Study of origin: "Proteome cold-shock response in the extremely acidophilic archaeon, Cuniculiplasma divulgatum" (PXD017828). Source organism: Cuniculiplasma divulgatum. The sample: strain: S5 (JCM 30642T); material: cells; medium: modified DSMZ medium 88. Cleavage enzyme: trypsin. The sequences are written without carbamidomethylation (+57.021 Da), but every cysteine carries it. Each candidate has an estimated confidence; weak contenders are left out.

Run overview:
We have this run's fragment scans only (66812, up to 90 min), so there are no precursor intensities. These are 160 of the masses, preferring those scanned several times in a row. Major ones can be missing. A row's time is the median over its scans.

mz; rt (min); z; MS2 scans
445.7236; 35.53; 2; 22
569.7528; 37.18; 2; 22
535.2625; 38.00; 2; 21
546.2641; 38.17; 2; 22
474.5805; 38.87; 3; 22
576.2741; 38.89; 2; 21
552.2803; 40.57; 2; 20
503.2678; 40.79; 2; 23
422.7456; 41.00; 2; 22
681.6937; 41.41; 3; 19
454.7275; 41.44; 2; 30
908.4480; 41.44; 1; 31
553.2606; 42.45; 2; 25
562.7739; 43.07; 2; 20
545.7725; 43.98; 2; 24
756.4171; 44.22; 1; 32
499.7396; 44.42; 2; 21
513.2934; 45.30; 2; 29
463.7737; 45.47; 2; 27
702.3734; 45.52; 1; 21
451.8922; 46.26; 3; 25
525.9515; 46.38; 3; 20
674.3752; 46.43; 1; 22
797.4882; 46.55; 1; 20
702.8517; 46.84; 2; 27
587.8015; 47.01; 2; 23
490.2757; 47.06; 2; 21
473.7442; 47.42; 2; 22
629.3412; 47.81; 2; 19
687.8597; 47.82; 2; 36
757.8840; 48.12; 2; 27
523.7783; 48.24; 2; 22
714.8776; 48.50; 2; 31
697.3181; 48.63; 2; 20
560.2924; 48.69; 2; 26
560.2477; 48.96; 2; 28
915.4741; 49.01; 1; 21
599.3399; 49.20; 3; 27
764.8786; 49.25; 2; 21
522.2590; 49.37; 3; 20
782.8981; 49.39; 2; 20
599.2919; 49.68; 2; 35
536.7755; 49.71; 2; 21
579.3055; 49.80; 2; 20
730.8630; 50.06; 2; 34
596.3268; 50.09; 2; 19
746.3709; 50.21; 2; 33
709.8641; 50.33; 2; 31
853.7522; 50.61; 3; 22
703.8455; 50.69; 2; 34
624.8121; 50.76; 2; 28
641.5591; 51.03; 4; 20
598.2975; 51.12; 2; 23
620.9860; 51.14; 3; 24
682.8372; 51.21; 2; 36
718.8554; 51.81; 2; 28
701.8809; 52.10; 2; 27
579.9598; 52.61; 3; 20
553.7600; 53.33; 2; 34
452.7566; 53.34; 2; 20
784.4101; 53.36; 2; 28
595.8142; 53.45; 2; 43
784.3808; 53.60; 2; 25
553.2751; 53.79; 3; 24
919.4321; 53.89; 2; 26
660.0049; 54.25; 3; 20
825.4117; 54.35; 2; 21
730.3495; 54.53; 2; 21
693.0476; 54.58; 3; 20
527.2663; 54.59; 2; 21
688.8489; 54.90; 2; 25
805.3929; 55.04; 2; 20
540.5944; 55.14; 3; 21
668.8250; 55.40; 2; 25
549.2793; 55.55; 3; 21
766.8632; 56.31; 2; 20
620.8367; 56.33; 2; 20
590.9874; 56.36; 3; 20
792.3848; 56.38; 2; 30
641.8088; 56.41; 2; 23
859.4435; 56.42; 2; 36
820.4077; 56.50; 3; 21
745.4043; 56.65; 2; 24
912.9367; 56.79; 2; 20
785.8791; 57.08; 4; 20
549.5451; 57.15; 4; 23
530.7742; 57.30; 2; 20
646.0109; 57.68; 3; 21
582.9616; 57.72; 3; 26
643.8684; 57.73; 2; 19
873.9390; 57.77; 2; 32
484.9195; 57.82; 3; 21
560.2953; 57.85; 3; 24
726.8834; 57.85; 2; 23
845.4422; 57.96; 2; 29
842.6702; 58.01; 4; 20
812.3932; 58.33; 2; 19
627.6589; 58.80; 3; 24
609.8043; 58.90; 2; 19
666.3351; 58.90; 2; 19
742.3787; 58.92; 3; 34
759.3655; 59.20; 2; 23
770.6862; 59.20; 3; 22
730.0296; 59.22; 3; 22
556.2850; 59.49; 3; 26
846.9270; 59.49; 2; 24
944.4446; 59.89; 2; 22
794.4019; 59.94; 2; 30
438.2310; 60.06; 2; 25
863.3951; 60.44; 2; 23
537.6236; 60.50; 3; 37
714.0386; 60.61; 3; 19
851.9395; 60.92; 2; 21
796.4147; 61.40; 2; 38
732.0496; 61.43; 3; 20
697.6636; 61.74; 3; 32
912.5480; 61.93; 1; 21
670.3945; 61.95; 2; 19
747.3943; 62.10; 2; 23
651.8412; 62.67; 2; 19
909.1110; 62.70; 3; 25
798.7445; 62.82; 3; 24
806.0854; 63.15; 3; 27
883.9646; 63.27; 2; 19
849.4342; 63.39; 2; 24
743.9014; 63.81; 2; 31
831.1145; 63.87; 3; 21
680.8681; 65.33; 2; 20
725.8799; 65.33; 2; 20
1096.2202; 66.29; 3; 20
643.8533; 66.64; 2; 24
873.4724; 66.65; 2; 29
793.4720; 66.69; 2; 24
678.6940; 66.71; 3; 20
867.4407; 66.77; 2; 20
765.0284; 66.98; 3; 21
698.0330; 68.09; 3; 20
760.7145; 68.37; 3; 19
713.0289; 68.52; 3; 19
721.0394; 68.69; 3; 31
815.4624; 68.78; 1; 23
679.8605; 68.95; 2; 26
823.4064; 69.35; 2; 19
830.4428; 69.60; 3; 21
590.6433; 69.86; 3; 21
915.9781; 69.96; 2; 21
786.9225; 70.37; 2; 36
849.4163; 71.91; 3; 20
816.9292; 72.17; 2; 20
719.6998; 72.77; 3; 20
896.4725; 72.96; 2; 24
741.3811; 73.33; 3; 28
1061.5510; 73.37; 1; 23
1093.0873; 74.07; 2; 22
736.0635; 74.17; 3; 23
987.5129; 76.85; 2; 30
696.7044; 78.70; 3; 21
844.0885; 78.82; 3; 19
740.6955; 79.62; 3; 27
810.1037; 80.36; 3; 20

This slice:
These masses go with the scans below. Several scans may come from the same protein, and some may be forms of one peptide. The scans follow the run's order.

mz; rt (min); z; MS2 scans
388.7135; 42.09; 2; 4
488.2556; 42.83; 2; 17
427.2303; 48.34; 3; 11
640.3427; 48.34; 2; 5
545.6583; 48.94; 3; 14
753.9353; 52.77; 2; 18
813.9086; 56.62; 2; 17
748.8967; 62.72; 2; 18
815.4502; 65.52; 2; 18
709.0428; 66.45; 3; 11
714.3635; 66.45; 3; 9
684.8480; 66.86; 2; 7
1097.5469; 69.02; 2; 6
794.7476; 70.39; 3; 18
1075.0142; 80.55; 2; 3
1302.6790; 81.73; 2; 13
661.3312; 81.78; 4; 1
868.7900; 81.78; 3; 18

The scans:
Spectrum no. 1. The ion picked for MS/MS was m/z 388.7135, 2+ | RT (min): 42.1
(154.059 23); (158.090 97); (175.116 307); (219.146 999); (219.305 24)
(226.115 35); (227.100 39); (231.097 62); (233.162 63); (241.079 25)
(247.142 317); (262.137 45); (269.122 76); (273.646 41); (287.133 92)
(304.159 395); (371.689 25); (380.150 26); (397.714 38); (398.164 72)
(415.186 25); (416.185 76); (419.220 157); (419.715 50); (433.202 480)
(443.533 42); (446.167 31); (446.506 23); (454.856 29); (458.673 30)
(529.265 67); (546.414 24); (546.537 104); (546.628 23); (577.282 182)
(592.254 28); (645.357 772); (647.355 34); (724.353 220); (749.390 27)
Proposed peptide: no confident match

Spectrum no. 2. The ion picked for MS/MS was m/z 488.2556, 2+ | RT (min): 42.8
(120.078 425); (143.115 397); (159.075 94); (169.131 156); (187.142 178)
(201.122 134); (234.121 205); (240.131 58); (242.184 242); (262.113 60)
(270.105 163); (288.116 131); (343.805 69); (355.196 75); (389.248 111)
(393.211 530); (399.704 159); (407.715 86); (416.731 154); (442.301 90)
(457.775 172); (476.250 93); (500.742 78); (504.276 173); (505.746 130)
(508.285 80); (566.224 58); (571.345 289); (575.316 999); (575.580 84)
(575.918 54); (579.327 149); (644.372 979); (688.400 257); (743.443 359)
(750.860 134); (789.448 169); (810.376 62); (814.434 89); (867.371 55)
Proposed peptide: GETIADTIR
Confidence in the match: confident, 99%
Source protein: Aspartate carbamoyltransferase (pyrB, A0A1N5UUH5)
Assignments: 389.25: y3, 504.28: y4, 575.32: y5, 688.40: y6, 789.45: y7, 288.12: b3, 270.11: b3-H2O, 159.08: a2

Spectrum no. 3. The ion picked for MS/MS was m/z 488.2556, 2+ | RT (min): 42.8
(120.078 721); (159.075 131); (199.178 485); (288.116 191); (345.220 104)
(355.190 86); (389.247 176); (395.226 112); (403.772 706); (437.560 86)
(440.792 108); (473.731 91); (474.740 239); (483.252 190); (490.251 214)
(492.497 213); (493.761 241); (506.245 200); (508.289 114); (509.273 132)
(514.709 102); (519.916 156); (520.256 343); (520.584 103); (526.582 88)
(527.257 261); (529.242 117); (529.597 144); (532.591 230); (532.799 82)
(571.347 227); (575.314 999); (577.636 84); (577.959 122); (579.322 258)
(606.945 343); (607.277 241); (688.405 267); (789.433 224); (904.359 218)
The same precursor as scan 2 and at about the same time. Recurring here: scan 2's b3, y3, y5, y6 and y7.
Proposed peptide: GETIADTIR
Confidence in the match: confident, 98%
Source protein: Aspartate carbamoyltransferase (pyrB, A0A1N5UUH5)
Assignments: 389.25: y3, 575.31: y5, 688.41: y6, 789.43: y7, 395.23: y7(2+), 288.12: b3, 159.08: a2

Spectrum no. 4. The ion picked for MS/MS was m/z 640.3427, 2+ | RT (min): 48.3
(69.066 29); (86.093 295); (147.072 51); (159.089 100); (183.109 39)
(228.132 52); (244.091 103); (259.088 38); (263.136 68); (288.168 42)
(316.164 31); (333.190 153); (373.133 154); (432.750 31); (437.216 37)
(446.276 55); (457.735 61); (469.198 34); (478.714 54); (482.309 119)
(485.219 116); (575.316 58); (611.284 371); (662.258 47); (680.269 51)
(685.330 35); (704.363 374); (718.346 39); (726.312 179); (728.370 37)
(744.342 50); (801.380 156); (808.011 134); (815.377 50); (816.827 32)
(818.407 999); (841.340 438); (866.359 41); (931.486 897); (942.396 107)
Proposed peptide: ESSIIMHPLPR
Confidence in the match: possible, 60%
Source protein: Aspartate carbamoyltransferase (pyrB, A0A1N5UUH5), if the peptide is right
Assignments: 482.31: y4, 86.09: Imm-L/I

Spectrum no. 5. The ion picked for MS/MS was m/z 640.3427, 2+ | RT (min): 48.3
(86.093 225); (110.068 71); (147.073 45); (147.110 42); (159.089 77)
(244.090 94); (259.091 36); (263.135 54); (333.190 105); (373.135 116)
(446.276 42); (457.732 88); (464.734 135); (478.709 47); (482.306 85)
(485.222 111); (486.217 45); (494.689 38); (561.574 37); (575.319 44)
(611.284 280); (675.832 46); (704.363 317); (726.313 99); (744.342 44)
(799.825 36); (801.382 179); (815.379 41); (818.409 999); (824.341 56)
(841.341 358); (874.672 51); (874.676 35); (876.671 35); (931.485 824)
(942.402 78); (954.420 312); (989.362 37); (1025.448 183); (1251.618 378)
Proposed peptide: ESSIIMHPLPR
Confidence in the match: possible, 60%
Source protein: Aspartate carbamoyltransferase (pyrB, A0A1N5UUH5), if the peptide is right
Assignments: 482.31: y4

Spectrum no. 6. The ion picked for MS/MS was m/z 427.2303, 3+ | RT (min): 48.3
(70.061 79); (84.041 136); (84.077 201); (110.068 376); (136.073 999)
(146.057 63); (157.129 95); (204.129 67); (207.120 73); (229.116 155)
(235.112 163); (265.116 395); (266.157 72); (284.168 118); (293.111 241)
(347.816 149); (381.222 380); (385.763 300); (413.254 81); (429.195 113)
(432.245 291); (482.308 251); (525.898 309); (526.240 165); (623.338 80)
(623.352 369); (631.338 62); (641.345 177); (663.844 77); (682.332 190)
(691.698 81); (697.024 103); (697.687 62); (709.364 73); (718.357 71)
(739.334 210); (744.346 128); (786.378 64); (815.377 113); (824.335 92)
Proposed peptide: ESSIIMHPLPR
Confidence in the match: possible, 60%
Source protein: Aspartate carbamoyltransferase (pyrB, A0A1N5UUH5), if the peptide is right
Assignments: 482.31: y4, 432.25: y7(2+)

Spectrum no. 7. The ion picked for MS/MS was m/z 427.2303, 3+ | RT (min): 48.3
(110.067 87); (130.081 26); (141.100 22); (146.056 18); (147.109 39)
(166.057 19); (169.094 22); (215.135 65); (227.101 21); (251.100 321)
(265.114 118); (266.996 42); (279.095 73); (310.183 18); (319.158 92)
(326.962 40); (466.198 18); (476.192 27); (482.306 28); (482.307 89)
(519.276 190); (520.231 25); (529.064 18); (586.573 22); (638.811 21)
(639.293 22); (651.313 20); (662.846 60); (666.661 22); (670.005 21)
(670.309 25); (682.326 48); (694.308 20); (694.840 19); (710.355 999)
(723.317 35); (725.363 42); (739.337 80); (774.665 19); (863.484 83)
Proposed peptide: ESSIIMHPLPR
Confidence in the match: probable, 90%
Source protein: Aspartate carbamoyltransferase (pyrB, A0A1N5UUH5)
Assignments: 482.31: y4, 310.18: y5(2+), 863.48: y7

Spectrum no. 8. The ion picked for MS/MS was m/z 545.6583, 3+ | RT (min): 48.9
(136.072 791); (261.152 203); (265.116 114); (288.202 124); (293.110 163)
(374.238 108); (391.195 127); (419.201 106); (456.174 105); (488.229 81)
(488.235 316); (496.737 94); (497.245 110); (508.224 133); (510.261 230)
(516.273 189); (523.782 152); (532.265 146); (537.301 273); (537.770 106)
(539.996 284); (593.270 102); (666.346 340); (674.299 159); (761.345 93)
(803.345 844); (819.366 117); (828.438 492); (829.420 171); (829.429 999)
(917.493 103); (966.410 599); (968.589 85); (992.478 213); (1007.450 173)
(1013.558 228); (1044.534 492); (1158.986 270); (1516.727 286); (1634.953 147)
Proposed peptide: KGAVVIGPNGPGITAVGK
Confidence in the match: possible, 60%
Source protein: Succinate--CoA ligase [ADP-forming] subunit alpha (sucD, A0A1N5VFX6), if the peptide is right
Assignments: 374.24: y4, 1634.95: parent

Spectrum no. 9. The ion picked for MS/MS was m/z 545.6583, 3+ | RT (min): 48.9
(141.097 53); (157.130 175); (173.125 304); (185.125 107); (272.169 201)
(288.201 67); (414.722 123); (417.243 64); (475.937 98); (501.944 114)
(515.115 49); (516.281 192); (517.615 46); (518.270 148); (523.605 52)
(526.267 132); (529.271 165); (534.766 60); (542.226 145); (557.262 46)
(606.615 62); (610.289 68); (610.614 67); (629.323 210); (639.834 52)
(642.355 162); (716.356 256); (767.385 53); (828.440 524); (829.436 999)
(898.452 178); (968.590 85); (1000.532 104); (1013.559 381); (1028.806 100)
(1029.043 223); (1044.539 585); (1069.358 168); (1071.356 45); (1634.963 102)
Proposed peptide: KGAVVIGPNGPGITAVGK
Confidence in the match: possible, 60%
Source protein: Succinate--CoA ligase [ADP-forming] subunit alpha (sucD, A0A1N5VFX6), if the peptide is right
Assignments: 1634.96: parent

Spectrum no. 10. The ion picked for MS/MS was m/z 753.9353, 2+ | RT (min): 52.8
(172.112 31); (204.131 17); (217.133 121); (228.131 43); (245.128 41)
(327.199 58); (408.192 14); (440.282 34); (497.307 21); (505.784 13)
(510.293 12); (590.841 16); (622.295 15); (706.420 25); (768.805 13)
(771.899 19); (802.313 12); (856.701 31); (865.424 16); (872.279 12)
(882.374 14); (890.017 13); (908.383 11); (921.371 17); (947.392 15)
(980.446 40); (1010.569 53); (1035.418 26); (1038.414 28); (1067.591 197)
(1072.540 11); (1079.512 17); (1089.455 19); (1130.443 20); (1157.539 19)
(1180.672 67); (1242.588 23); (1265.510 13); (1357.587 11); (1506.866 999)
Proposed peptide: GAVVIGPNGPGITAVGK
Confidence in the match: probable, 90%
Source protein: Succinate--CoA ligase [ADP-forming] subunit alpha (sucD, A0A1N5VFX6)
Assignments: 204.13: y2, 1010.57: y11, 505.78: y11(2+), 1067.59: y12, 1180.67: y13, 590.84: y13(2+), 228.13: b3, 327.20: b4, 440.28: b5, 497.31: b6, 1506.87: parent

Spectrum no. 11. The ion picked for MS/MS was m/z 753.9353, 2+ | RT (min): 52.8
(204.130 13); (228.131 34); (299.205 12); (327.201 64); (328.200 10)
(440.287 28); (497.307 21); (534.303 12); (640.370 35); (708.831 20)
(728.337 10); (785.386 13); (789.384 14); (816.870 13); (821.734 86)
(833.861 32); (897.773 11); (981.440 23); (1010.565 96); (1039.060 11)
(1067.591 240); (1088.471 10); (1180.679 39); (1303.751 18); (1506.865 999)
Same precursor as scan 10 and at about the same time. Recurring here: scan 10's b3, b4, b5, b6, y11, y12 and y13.
Proposed peptide: GAVVIGPNGPGITAVGK
Confidence in the match: probable, 90%
Source protein: Succinate--CoA ligase [ADP-forming] subunit alpha (sucD, A0A1N5VFX6)
Assignments: 1010.57: y11, 1067.59: y12, 534.30: y12(2+), 1180.68: y13, 640.37: y14(2+), 228.13: b3, 327.20: b4, 440.29: b5, 497.31: b6, 1303.75: b15, 1506.87: parent

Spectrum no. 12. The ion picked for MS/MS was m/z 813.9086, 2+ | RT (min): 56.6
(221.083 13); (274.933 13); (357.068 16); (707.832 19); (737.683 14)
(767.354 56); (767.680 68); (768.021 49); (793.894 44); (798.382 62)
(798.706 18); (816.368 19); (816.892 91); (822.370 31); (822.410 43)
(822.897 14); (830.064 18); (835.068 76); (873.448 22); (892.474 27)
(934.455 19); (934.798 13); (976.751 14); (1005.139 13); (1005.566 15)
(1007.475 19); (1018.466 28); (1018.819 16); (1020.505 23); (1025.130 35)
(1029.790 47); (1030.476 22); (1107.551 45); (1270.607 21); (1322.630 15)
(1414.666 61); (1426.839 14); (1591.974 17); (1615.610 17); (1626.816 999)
Proposed peptide: VIGSYSFNQDLVER
Confidence in the match: probable, 90%
Source protein: Aspartate carbamoyltransferase (pyrB, A0A1N5UUH5)
Assignments: 873.45: y7, 1020.51: y8, 1107.55: y9, 1270.61: y10, 1414.67: y12, 707.83: y12(2+), 1626.82: parent

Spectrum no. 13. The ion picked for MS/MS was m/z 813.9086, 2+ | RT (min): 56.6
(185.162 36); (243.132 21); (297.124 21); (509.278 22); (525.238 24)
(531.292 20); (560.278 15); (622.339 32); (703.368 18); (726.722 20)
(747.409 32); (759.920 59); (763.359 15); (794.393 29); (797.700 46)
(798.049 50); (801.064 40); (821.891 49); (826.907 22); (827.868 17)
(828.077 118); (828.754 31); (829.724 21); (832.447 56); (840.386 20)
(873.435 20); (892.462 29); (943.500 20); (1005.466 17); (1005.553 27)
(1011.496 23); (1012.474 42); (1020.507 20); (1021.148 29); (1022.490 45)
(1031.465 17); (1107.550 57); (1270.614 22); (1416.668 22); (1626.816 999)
Same precursor as scan 12 and at about the same time. Recurring here: that scan's y7, y8, y9 and y10.
Proposed peptide: VIGSYSFNQDLVER
Confidence in the match: probable, 90%
Source protein: Aspartate carbamoyltransferase (pyrB, A0A1N5UUH5)
Assignments: 873.44: y7, 1020.51: y8, 1107.55: y9, 1270.61: y10, 185.16: a2, 1626.82: parent

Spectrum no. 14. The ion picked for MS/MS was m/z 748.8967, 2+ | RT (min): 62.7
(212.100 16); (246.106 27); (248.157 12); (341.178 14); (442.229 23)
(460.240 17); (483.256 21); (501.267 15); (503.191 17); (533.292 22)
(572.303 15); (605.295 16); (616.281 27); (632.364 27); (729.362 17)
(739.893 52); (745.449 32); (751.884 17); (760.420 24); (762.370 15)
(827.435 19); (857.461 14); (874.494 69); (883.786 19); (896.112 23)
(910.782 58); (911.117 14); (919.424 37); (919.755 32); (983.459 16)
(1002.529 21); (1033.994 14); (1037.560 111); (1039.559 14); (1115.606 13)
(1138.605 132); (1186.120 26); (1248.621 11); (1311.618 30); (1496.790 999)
Proposed peptide: SGTLTYEIVDAVTK
Confidence in the match: confident, 99%
Source protein: Succinate--CoA ligase [ADP-forming] subunit alpha (sucD, A0A1N5VFX6)
Assignments: 248.16: y2, 533.29: y5, 632.36: y6, 745.45: y7, 874.49: y8, 1037.56: y9, 1138.61: y10, 246.11: b3, 460.24: b5, 857.46: y8-NH3, 341.18: b4-H2O, 442.23: b5-H2O, 605.30: b6-H2O, 739.89: parent-H2O(2+), 1496.79: parent

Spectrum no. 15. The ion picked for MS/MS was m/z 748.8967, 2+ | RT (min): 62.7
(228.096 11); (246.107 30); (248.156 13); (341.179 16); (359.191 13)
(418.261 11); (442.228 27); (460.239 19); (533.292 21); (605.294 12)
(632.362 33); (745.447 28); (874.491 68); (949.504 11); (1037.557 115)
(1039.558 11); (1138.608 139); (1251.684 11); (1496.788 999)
The same precursor as scan 14 and at about the same time. Shared peaks include that scan's b5, y2, y5, y6, y7, y8, y9 and y10.
Proposed peptide: SGTLTYEIVDAVTK
Confidence in the match: confident, 99%
Source protein: Succinate--CoA ligase [ADP-forming] subunit alpha (sucD, A0A1N5VFX6)
Assignments: 248.16: y2, 418.26: y4, 533.29: y5, 632.36: y6, 745.45: y7, 874.49: y8, 1037.56: y9, 1138.61: y10, 1251.68: y11, 246.11: b3, 359.19: b4, 460.24: b5, 228.10: b3-H2O, 341.18: b4-H2O, 442.23: b5-H2O, 605.29: b6-H2O, 1496.79: parent

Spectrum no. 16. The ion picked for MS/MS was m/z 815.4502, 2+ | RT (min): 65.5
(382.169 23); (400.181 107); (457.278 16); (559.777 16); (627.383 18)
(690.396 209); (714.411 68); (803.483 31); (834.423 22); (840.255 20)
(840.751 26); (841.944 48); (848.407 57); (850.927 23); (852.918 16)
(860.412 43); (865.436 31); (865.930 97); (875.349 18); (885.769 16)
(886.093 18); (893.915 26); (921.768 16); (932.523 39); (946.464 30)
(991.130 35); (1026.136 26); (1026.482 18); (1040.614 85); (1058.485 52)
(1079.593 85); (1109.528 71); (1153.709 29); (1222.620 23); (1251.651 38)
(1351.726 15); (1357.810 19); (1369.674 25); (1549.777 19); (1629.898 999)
Proposed peptide: FNNTINLVSPEILR
Confidence in the match: probable, 90%
Source protein: Aspartate carbamoyltransferase (pyrB, A0A1N5UUH5)
Assignments: 627.38: y5, 714.41: y6, 1040.61: y9, 1153.71: y10, 1629.90: parent

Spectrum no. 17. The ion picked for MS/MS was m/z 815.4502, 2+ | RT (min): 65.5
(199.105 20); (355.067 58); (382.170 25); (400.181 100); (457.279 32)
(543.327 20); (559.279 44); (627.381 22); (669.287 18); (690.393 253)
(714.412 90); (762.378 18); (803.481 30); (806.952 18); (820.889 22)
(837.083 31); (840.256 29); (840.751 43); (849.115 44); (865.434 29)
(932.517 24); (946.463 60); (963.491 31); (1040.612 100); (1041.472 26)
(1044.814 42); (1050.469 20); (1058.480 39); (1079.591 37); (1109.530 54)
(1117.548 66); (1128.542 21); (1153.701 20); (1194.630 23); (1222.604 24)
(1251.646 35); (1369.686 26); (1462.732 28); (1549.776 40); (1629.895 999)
The same precursor as scan 16 and at about the same time. Shared peaks include scan 16's y5, y6, y9 and y10.
Proposed peptide: FNNTINLVSPEILR
Confidence in the match: probable, 90%
Source protein: Aspartate carbamoyltransferase (pyrB, A0A1N5UUH5)
Assignments: 627.38: y5, 714.41: y6, 1040.61: y9, 1153.70: y10, 806.95: parent-NH3(2+), 1629.90: parent

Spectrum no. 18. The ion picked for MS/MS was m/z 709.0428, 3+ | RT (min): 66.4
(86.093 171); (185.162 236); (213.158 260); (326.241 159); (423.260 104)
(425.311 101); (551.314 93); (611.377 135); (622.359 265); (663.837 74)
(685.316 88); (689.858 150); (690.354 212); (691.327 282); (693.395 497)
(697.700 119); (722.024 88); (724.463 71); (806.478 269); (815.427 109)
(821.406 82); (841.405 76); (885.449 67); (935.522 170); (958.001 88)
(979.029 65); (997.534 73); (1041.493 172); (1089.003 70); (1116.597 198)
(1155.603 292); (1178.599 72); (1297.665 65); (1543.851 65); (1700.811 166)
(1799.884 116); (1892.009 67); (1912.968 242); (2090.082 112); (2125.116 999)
Proposed peptide: IVLVGEIGGSNEELAAQYIK plus a sodium ion in place of a proton (+21.982 Da), site not determined
Confidence in the match: probable, 90%
Source protein: Succinate--CoA ligase [ADP-forming] subunit alpha (sucD, A0A1N5VFX6)
Assignments: 423.26: y3, 551.31: y4, 622.36: y5, 693.40: y6, 806.48: y7, 935.52: y8, 1178.60: y10, 690.35: y13(2+), 1700.81: y16, 1799.88: y17, 1912.97: y18, 213.16: b2, 326.24: b3, 425.31: b4, 185.16: a2, 2125.12: parent

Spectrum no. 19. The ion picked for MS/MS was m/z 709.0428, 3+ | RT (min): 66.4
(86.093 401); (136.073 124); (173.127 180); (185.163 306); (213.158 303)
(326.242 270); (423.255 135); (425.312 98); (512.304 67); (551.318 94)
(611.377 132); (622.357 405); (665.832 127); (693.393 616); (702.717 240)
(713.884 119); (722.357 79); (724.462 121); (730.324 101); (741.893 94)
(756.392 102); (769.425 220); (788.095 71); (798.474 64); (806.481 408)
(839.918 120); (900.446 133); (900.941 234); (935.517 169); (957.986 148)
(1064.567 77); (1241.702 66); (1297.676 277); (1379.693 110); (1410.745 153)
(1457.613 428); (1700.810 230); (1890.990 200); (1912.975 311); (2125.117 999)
Same precursor as scan 18 and at about the same time. Recurring here: that scan's y3, y4, y5, y6, y7, y8, y16 and y18.
Proposed peptide: IVLVGEIGGSNEELAAQYIK with a sodium ion in place of a proton (+21.982 Da) (unlocalised)
Confidence in the match: probable, 90%
Source protein: Succinate--CoA ligase [ADP-forming] subunit alpha (sucD, A0A1N5VFX6)
Assignments: 423.26: y3, 551.32: y4, 622.36: y5, 693.39: y6, 806.48: y7, 935.52: y8, 1064.57: y9, 1379.69: y13, 1700.81: y16, 900.45: y17(2+), 1912.98: y18, 213.16: b2, 326.24: b3, 425.31: b4, 185.16: a2, 2125.12: parent, 136.07: Imm-Y, 900.94: y17(2+)+i

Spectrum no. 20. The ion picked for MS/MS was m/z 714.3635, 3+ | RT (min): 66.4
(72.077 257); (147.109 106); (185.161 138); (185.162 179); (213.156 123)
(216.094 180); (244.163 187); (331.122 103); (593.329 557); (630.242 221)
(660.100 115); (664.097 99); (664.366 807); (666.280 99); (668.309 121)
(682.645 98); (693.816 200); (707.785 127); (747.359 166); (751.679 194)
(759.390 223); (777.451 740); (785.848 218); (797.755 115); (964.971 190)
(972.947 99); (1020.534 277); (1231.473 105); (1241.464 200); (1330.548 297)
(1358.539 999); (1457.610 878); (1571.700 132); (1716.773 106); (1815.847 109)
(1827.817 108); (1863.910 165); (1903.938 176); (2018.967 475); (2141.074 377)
Proposed peptide: IVLVGEIGGSNEELAAQYIK plus a calcium ion in place of two protons (+37.947 Da), site not determined
Confidence in the match: possible, 40%
Source protein: Succinate--CoA ligase [ADP-forming] subunit alpha (sucD, A0A1N5VFX6), if the peptide is right
Assignments: 1716.77: y16, 1815.85: y17, 964.97: y18(2+), 213.16: b2, 1863.91: b18-H2O, 185.16: a2, 2141.07: parent

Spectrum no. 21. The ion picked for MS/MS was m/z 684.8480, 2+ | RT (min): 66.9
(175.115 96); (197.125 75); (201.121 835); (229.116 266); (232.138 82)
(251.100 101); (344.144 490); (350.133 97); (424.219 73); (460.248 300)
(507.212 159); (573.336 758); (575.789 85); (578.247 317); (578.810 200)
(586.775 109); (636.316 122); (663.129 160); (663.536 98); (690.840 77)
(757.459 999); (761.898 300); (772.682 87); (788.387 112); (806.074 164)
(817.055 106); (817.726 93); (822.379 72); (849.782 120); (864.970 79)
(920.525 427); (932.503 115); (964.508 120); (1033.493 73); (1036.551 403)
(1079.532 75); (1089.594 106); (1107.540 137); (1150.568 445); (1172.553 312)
Proposed peptide: SGTLTYEIVDAVT
Confidence in the match: possible, 55%
Source protein: Succinate--CoA ligase [ADP-forming] subunit alpha (sucD, A0A1N5VFX6), if the peptide is right
Assignments: 460.25: b5, 964.51: b9, 1079.53: b10, 1150.57: b11, 201.12: y2-H2O

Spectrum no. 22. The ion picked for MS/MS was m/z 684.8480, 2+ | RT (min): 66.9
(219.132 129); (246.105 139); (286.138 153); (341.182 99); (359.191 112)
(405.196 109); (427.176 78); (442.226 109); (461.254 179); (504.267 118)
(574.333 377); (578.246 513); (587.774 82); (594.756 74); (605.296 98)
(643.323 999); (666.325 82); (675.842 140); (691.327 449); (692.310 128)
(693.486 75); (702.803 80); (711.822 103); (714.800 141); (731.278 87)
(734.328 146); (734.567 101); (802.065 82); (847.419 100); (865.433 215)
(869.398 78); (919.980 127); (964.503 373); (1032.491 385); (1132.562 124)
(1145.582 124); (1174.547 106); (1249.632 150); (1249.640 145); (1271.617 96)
Against scan 14, the neutral mass is about 128.10 Da lighter. The peaks in common include scan 14's b3. Moved by the same mass: scan 14's y5 to 405.20 (y4 here), y6 to 504.27 (y5 here).
Proposed peptide: SGTLTYEIVDAVT
Confidence in the match: confident, 99%
Source protein: Succinate--CoA ligase [ADP-forming] subunit alpha (sucD, A0A1N5VFX6)
Assignments: 219.13: y2, 405.20: y4, 504.27: y5, 246.11: b3, 359.19: b4, 865.43: b8, 964.50: b9, 1249.63: b12, 341.18: b4-H2O, 442.23: b5-H2O, 605.30: b6-H2O, 734.33: b7-H2O, 847.42: b8-H2O, 1132.56: b11-H2O, 675.84: parent-H2O(2+), 286.14: VDA internal

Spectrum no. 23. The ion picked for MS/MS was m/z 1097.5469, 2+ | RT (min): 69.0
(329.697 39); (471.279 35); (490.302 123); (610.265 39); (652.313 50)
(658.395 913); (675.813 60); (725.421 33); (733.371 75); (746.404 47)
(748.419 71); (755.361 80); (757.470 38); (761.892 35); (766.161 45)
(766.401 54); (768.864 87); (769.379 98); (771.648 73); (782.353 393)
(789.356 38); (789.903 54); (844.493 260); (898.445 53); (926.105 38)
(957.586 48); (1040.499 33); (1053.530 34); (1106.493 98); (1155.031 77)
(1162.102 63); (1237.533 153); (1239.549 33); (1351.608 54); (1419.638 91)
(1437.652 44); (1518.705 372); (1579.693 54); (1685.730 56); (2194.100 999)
Proposed peptide: DAMEFKPDATMISVPAPFVK
Confidence in the match: probable, 90%
Source protein: Succinate--CoA ligase [ADP-forming] subunit alpha (sucD, A0A1N5VFX6)
Assignments: 490.30: y4, 658.40: y6, 757.47: y7, 844.49: y8, 957.59: y9, 1106.49: b10, 1237.53: b11, 675.81: b12(2+), 1437.65: b13, 768.86: b14(2+), 610.27: b11-H2O(2+), 1419.64: b13-H2O, 1518.71: b14-H2O, 2194.10: parent

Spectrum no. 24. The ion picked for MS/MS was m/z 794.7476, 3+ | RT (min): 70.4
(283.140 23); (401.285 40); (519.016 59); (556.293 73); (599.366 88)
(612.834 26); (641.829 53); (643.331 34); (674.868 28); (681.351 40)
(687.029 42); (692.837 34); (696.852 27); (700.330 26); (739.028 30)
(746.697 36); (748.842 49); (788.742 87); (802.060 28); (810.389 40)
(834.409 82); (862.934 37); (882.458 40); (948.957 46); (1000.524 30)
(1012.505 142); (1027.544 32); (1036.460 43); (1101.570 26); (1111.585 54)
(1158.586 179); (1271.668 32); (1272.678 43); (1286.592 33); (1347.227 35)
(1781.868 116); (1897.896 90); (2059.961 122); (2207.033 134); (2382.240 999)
Proposed peptide: IRPDSSLENVLGTTDVFYVTR
Confidence in the match: probable, 90%
Source protein: Aspartate carbamoyltransferase (pyrB, A0A1N5UUH5)
Assignments: 1000.52: y8, 1101.57: y9, 1158.59: y10, 1271.67: y11, 1012.51: b9, 1111.59: b10, 556.29: b10(2+), 612.83: b11(2+), 788.74: parent-H2O(3+), 2382.24: parent, 1272.68: y11+i

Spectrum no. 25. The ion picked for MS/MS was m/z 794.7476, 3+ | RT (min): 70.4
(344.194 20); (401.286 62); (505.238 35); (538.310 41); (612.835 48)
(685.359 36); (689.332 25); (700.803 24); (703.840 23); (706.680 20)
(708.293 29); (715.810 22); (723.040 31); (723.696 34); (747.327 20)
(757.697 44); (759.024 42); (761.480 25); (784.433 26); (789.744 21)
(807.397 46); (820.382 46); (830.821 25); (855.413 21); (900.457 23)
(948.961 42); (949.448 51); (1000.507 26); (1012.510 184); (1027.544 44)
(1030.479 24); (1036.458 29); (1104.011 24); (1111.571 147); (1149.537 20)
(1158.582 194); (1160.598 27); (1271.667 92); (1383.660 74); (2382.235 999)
Same precursor as scan 24 and at about the same time. The peaks in common include that scan's b9, b10, b11(2+), y8, y10 and y11.
Proposed peptide: IRPDSSLENVLGTTDVFYVTR
Confidence in the match: probable, 90%
Source protein: Aspartate carbamoyltransferase (pyrB, A0A1N5UUH5)
Assignments: 685.36: y5, 784.43: y6, 1000.51: y8, 1158.58: y10, 1271.67: y11, 807.40: y14(2+), 1012.51: b9, 1111.57: b10, 612.84: b11(2+), 2382.24: parent

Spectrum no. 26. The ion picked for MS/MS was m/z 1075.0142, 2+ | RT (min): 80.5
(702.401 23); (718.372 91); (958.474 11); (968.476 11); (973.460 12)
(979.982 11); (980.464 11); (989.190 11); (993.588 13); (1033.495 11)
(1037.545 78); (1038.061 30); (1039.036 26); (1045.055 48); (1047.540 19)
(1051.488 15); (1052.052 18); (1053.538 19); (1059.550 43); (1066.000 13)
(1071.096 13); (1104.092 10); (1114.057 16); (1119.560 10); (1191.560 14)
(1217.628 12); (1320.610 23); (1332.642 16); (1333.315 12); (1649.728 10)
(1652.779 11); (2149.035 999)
Proposed peptide: SIVSIDDVETEDFYEIFK
Confidence in the match: possible, 60%
Source protein: Aspartate carbamoyltransferase (pyrB, A0A1N5UUH5), if the peptide is right
Assignments: 1191.56: y9, 1320.61: y10, 1649.73: y13, 958.47: b9, 1066.00: parent-H2O(2+), 2149.04: parent

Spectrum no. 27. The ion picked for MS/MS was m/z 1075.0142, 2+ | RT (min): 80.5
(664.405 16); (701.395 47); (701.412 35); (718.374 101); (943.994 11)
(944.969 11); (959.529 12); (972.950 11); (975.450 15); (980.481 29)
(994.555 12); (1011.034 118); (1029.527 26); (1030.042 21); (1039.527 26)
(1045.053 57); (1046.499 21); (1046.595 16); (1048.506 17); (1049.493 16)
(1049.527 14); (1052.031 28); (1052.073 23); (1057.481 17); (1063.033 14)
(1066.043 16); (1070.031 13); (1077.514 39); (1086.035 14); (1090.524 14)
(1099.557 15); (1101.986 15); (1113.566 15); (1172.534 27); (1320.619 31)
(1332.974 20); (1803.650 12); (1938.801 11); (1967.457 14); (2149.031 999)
Proposed peptide: SIVSIDDVETEDFYEIFK
Confidence in the match: possible, 60%
Source protein: Aspartate carbamoyltransferase (pyrB, A0A1N5UUH5), if the peptide is right
Assignments: 1090.52: y8, 1320.62: y10, 2149.03: parent

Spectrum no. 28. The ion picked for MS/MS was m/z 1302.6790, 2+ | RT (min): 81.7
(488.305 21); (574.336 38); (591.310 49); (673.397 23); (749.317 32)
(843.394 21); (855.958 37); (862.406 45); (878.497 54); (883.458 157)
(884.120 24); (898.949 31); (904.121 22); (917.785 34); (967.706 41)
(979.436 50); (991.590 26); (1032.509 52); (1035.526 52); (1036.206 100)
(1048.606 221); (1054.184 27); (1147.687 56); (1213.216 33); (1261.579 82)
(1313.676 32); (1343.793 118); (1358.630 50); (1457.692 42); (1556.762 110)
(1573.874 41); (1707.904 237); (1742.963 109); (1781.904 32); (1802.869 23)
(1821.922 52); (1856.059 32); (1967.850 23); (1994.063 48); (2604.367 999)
Proposed peptide: SGMGESTVIGLGGDPVVGLNYIDILK
Confidence in the match: probable, 90%
Source protein: Succinate--CoA ligase [ADP-forming] subunit alpha (sucD, A0A1N5VFX6)
Assignments: 488.31: y4, 878.50: y7, 991.59: y8, 1048.61: y9, 1147.69: y10, 1343.79: y12, 1742.96: y17, 1856.06: y18, 749.32: b8, 862.41: b9, 1032.51: b11, 1261.58: b14, 1358.63: b15, 1457.69: b16, 1556.76: b17, 2604.37: parent

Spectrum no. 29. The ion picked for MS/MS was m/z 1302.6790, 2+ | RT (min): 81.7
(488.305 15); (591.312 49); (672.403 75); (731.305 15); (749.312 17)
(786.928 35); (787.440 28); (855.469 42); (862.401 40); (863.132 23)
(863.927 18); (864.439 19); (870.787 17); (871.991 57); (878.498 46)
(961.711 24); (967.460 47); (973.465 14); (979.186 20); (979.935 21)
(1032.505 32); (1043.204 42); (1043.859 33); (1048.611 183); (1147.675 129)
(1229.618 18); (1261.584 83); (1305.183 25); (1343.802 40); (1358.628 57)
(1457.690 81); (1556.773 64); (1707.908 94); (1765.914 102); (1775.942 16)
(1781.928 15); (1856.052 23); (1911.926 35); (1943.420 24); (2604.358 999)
The same precursor as scan 28 and at about the same time. Recurring here: scan 28's b16, b17, y4, y7, y9, y10, y12 and y18.
Proposed peptide: SGMGESTVIGLGGDPVVGLNYIDILK
Confidence in the match: probable, 90%
Source protein: Succinate--CoA ligase [ADP-forming] subunit alpha (sucD, A0A1N5VFX6)
Assignments: 488.31: y4, 878.50: y7, 1048.61: y9, 1147.68: y10, 1343.80: y12, 786.93: y15(2+), 871.99: y17(2+), 1856.05: y18, 749.31: b8, 862.40: b9, 1032.51: b11, 1261.58: b14, 1358.63: b15, 1457.69: b16, 1556.77: b17, 731.31: b8-H2O, 2604.36: parent

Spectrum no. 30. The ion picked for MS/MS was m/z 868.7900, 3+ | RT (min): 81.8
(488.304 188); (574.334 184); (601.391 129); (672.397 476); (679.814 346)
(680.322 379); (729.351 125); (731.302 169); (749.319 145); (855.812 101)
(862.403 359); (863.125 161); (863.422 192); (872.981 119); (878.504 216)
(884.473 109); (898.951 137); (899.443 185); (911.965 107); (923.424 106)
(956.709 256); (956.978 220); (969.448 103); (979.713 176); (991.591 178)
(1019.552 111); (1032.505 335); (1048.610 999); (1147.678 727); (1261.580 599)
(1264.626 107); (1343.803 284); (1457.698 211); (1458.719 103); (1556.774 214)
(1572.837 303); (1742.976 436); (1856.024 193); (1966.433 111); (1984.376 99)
The same neutral mass as scan 28, at another charge and at about the same time. Recurring here: scan 28's b17, y4, y7, y8, y9, y10, y12 and y17.
Proposed peptide: SGMGESTVIGLGGDPVVGLNYIDILK
Confidence in the match: probable, 90%
Source protein: Succinate--CoA ligase [ADP-forming] subunit alpha (sucD, A0A1N5VFX6)
Assignments: 488.30: y4, 601.39: y5, 878.50: y7, 991.59: y8, 1048.61: y9, 1147.68: y10, 574.33: y10(2+), 1343.80: y12, 672.40: y12(2+), 1742.98: y17, 749.32: b8, 862.40: b9, 1032.51: b11, 1261.58: b14, 1457.70: b16, 1556.77: b17, 731.30: b8-H2O, 863.13: parent-NH3(3+)

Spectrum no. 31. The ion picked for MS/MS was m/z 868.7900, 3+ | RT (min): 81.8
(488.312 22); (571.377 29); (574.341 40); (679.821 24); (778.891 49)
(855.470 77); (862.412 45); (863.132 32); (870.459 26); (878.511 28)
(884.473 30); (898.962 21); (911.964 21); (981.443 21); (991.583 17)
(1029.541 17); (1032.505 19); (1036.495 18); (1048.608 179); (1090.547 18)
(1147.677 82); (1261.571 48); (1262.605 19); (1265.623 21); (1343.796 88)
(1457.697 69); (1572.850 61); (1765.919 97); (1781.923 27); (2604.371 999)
Same precursor as scan 30 and at about the same time. Shared peaks include scan 30's b16, y4, y7, y8, y9, y10, y10(2+) and y12.
Proposed peptide: SGMGESTVIGLGGDPVVGLNYIDILK
Confidence in the match: probable, 90%
Source protein: Succinate--CoA ligase [ADP-forming] subunit alpha (sucD, A0A1N5VFX6)
Assignments: 488.31: y4, 878.51: y7, 991.58: y8, 1048.61: y9, 1147.68: y10, 574.34: y10(2+), 1343.80: y12, 1572.85: y15, 862.41: b9, 1032.51: b11, 1261.57: b14, 1457.70: b16, 2604.37: parent

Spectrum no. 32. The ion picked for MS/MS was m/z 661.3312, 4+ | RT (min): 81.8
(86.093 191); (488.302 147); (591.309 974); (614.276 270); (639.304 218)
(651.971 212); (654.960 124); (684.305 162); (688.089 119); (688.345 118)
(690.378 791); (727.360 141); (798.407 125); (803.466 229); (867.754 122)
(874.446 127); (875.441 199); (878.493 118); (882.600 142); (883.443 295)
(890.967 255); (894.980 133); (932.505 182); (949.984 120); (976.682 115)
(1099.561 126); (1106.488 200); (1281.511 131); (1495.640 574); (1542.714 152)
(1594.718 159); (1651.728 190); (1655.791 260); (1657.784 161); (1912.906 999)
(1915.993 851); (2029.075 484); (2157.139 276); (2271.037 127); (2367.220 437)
Proposed peptide: unknown

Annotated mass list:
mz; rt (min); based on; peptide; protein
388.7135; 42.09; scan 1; no label; -
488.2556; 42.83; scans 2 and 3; GETIADTIR; pyrB
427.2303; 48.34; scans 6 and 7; ESSIIMHPLPR; pyrB
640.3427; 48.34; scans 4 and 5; ESSIIMHPLPR (uncertain); pyrB, if the peptide is right
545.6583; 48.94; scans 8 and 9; KGAVVIGPNGPGITAVGK (uncertain); sucD, if the peptide is right
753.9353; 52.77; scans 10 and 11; GAVVIGPNGPGITAVGK; sucD
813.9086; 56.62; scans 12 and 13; VIGSYSFNQDLVER; pyrB
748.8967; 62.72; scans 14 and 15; SGTLTYEIVDAVTK; sucD
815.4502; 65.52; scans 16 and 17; FNNTINLVSPEILR; pyrB
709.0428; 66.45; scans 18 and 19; IVLVGEIGGSNEELAAQYIK and a sodium ion in place of a proton (+21.982 Da), position not fixed by the fragments; sucD
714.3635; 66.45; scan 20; IVLVGEIGGSNEELAAQYIK plus a calcium ion in place of two protons (+37.947 Da), site not determined (only a guess); sucD, if the peptide is right
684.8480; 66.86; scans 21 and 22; SGTLTYEIVDAVT; sucD
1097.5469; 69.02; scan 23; DAMEFKPDATMISVPAPFVK; sucD
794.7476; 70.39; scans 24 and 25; IRPDSSLENVLGTTDVFYVTR; pyrB
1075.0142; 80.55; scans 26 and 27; SIVSIDDVETEDFYEIFK (uncertain); pyrB, if the peptide is right
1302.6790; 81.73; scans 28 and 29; SGMGESTVIGLGGDPVVGLNYIDILK; sucD
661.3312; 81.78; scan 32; no label; -
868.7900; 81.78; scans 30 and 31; SGMGESTVIGLGGDPVVGLNYIDILK; sucD

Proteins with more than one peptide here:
- Scans 2, 3, 7, 12, 13, 16, 17, 24 and 25: 5 peptides of Aspartate carbamoyltransferase (pyrB, A0A1N5UUH5). These scans cover residues 86-94, 179-192, 207-227, 242-255 and 258-268 of its 309 residues. Scans 4, 5, 6, 26 and 27 may belong here too.
- Scans 10, 11, 14, 15, 18, 19, 22, 23, 28, 29, 30 and 31: 6 peptides of Succinate--CoA ligase [ADP-forming] subunit alpha (sucD, A0A1N5VFX6). These scans cover residues 60-79, 116-132, 154-193 and 204-223 of its 285 residues. Scans 8, 9, 20 and 21 may belong here too.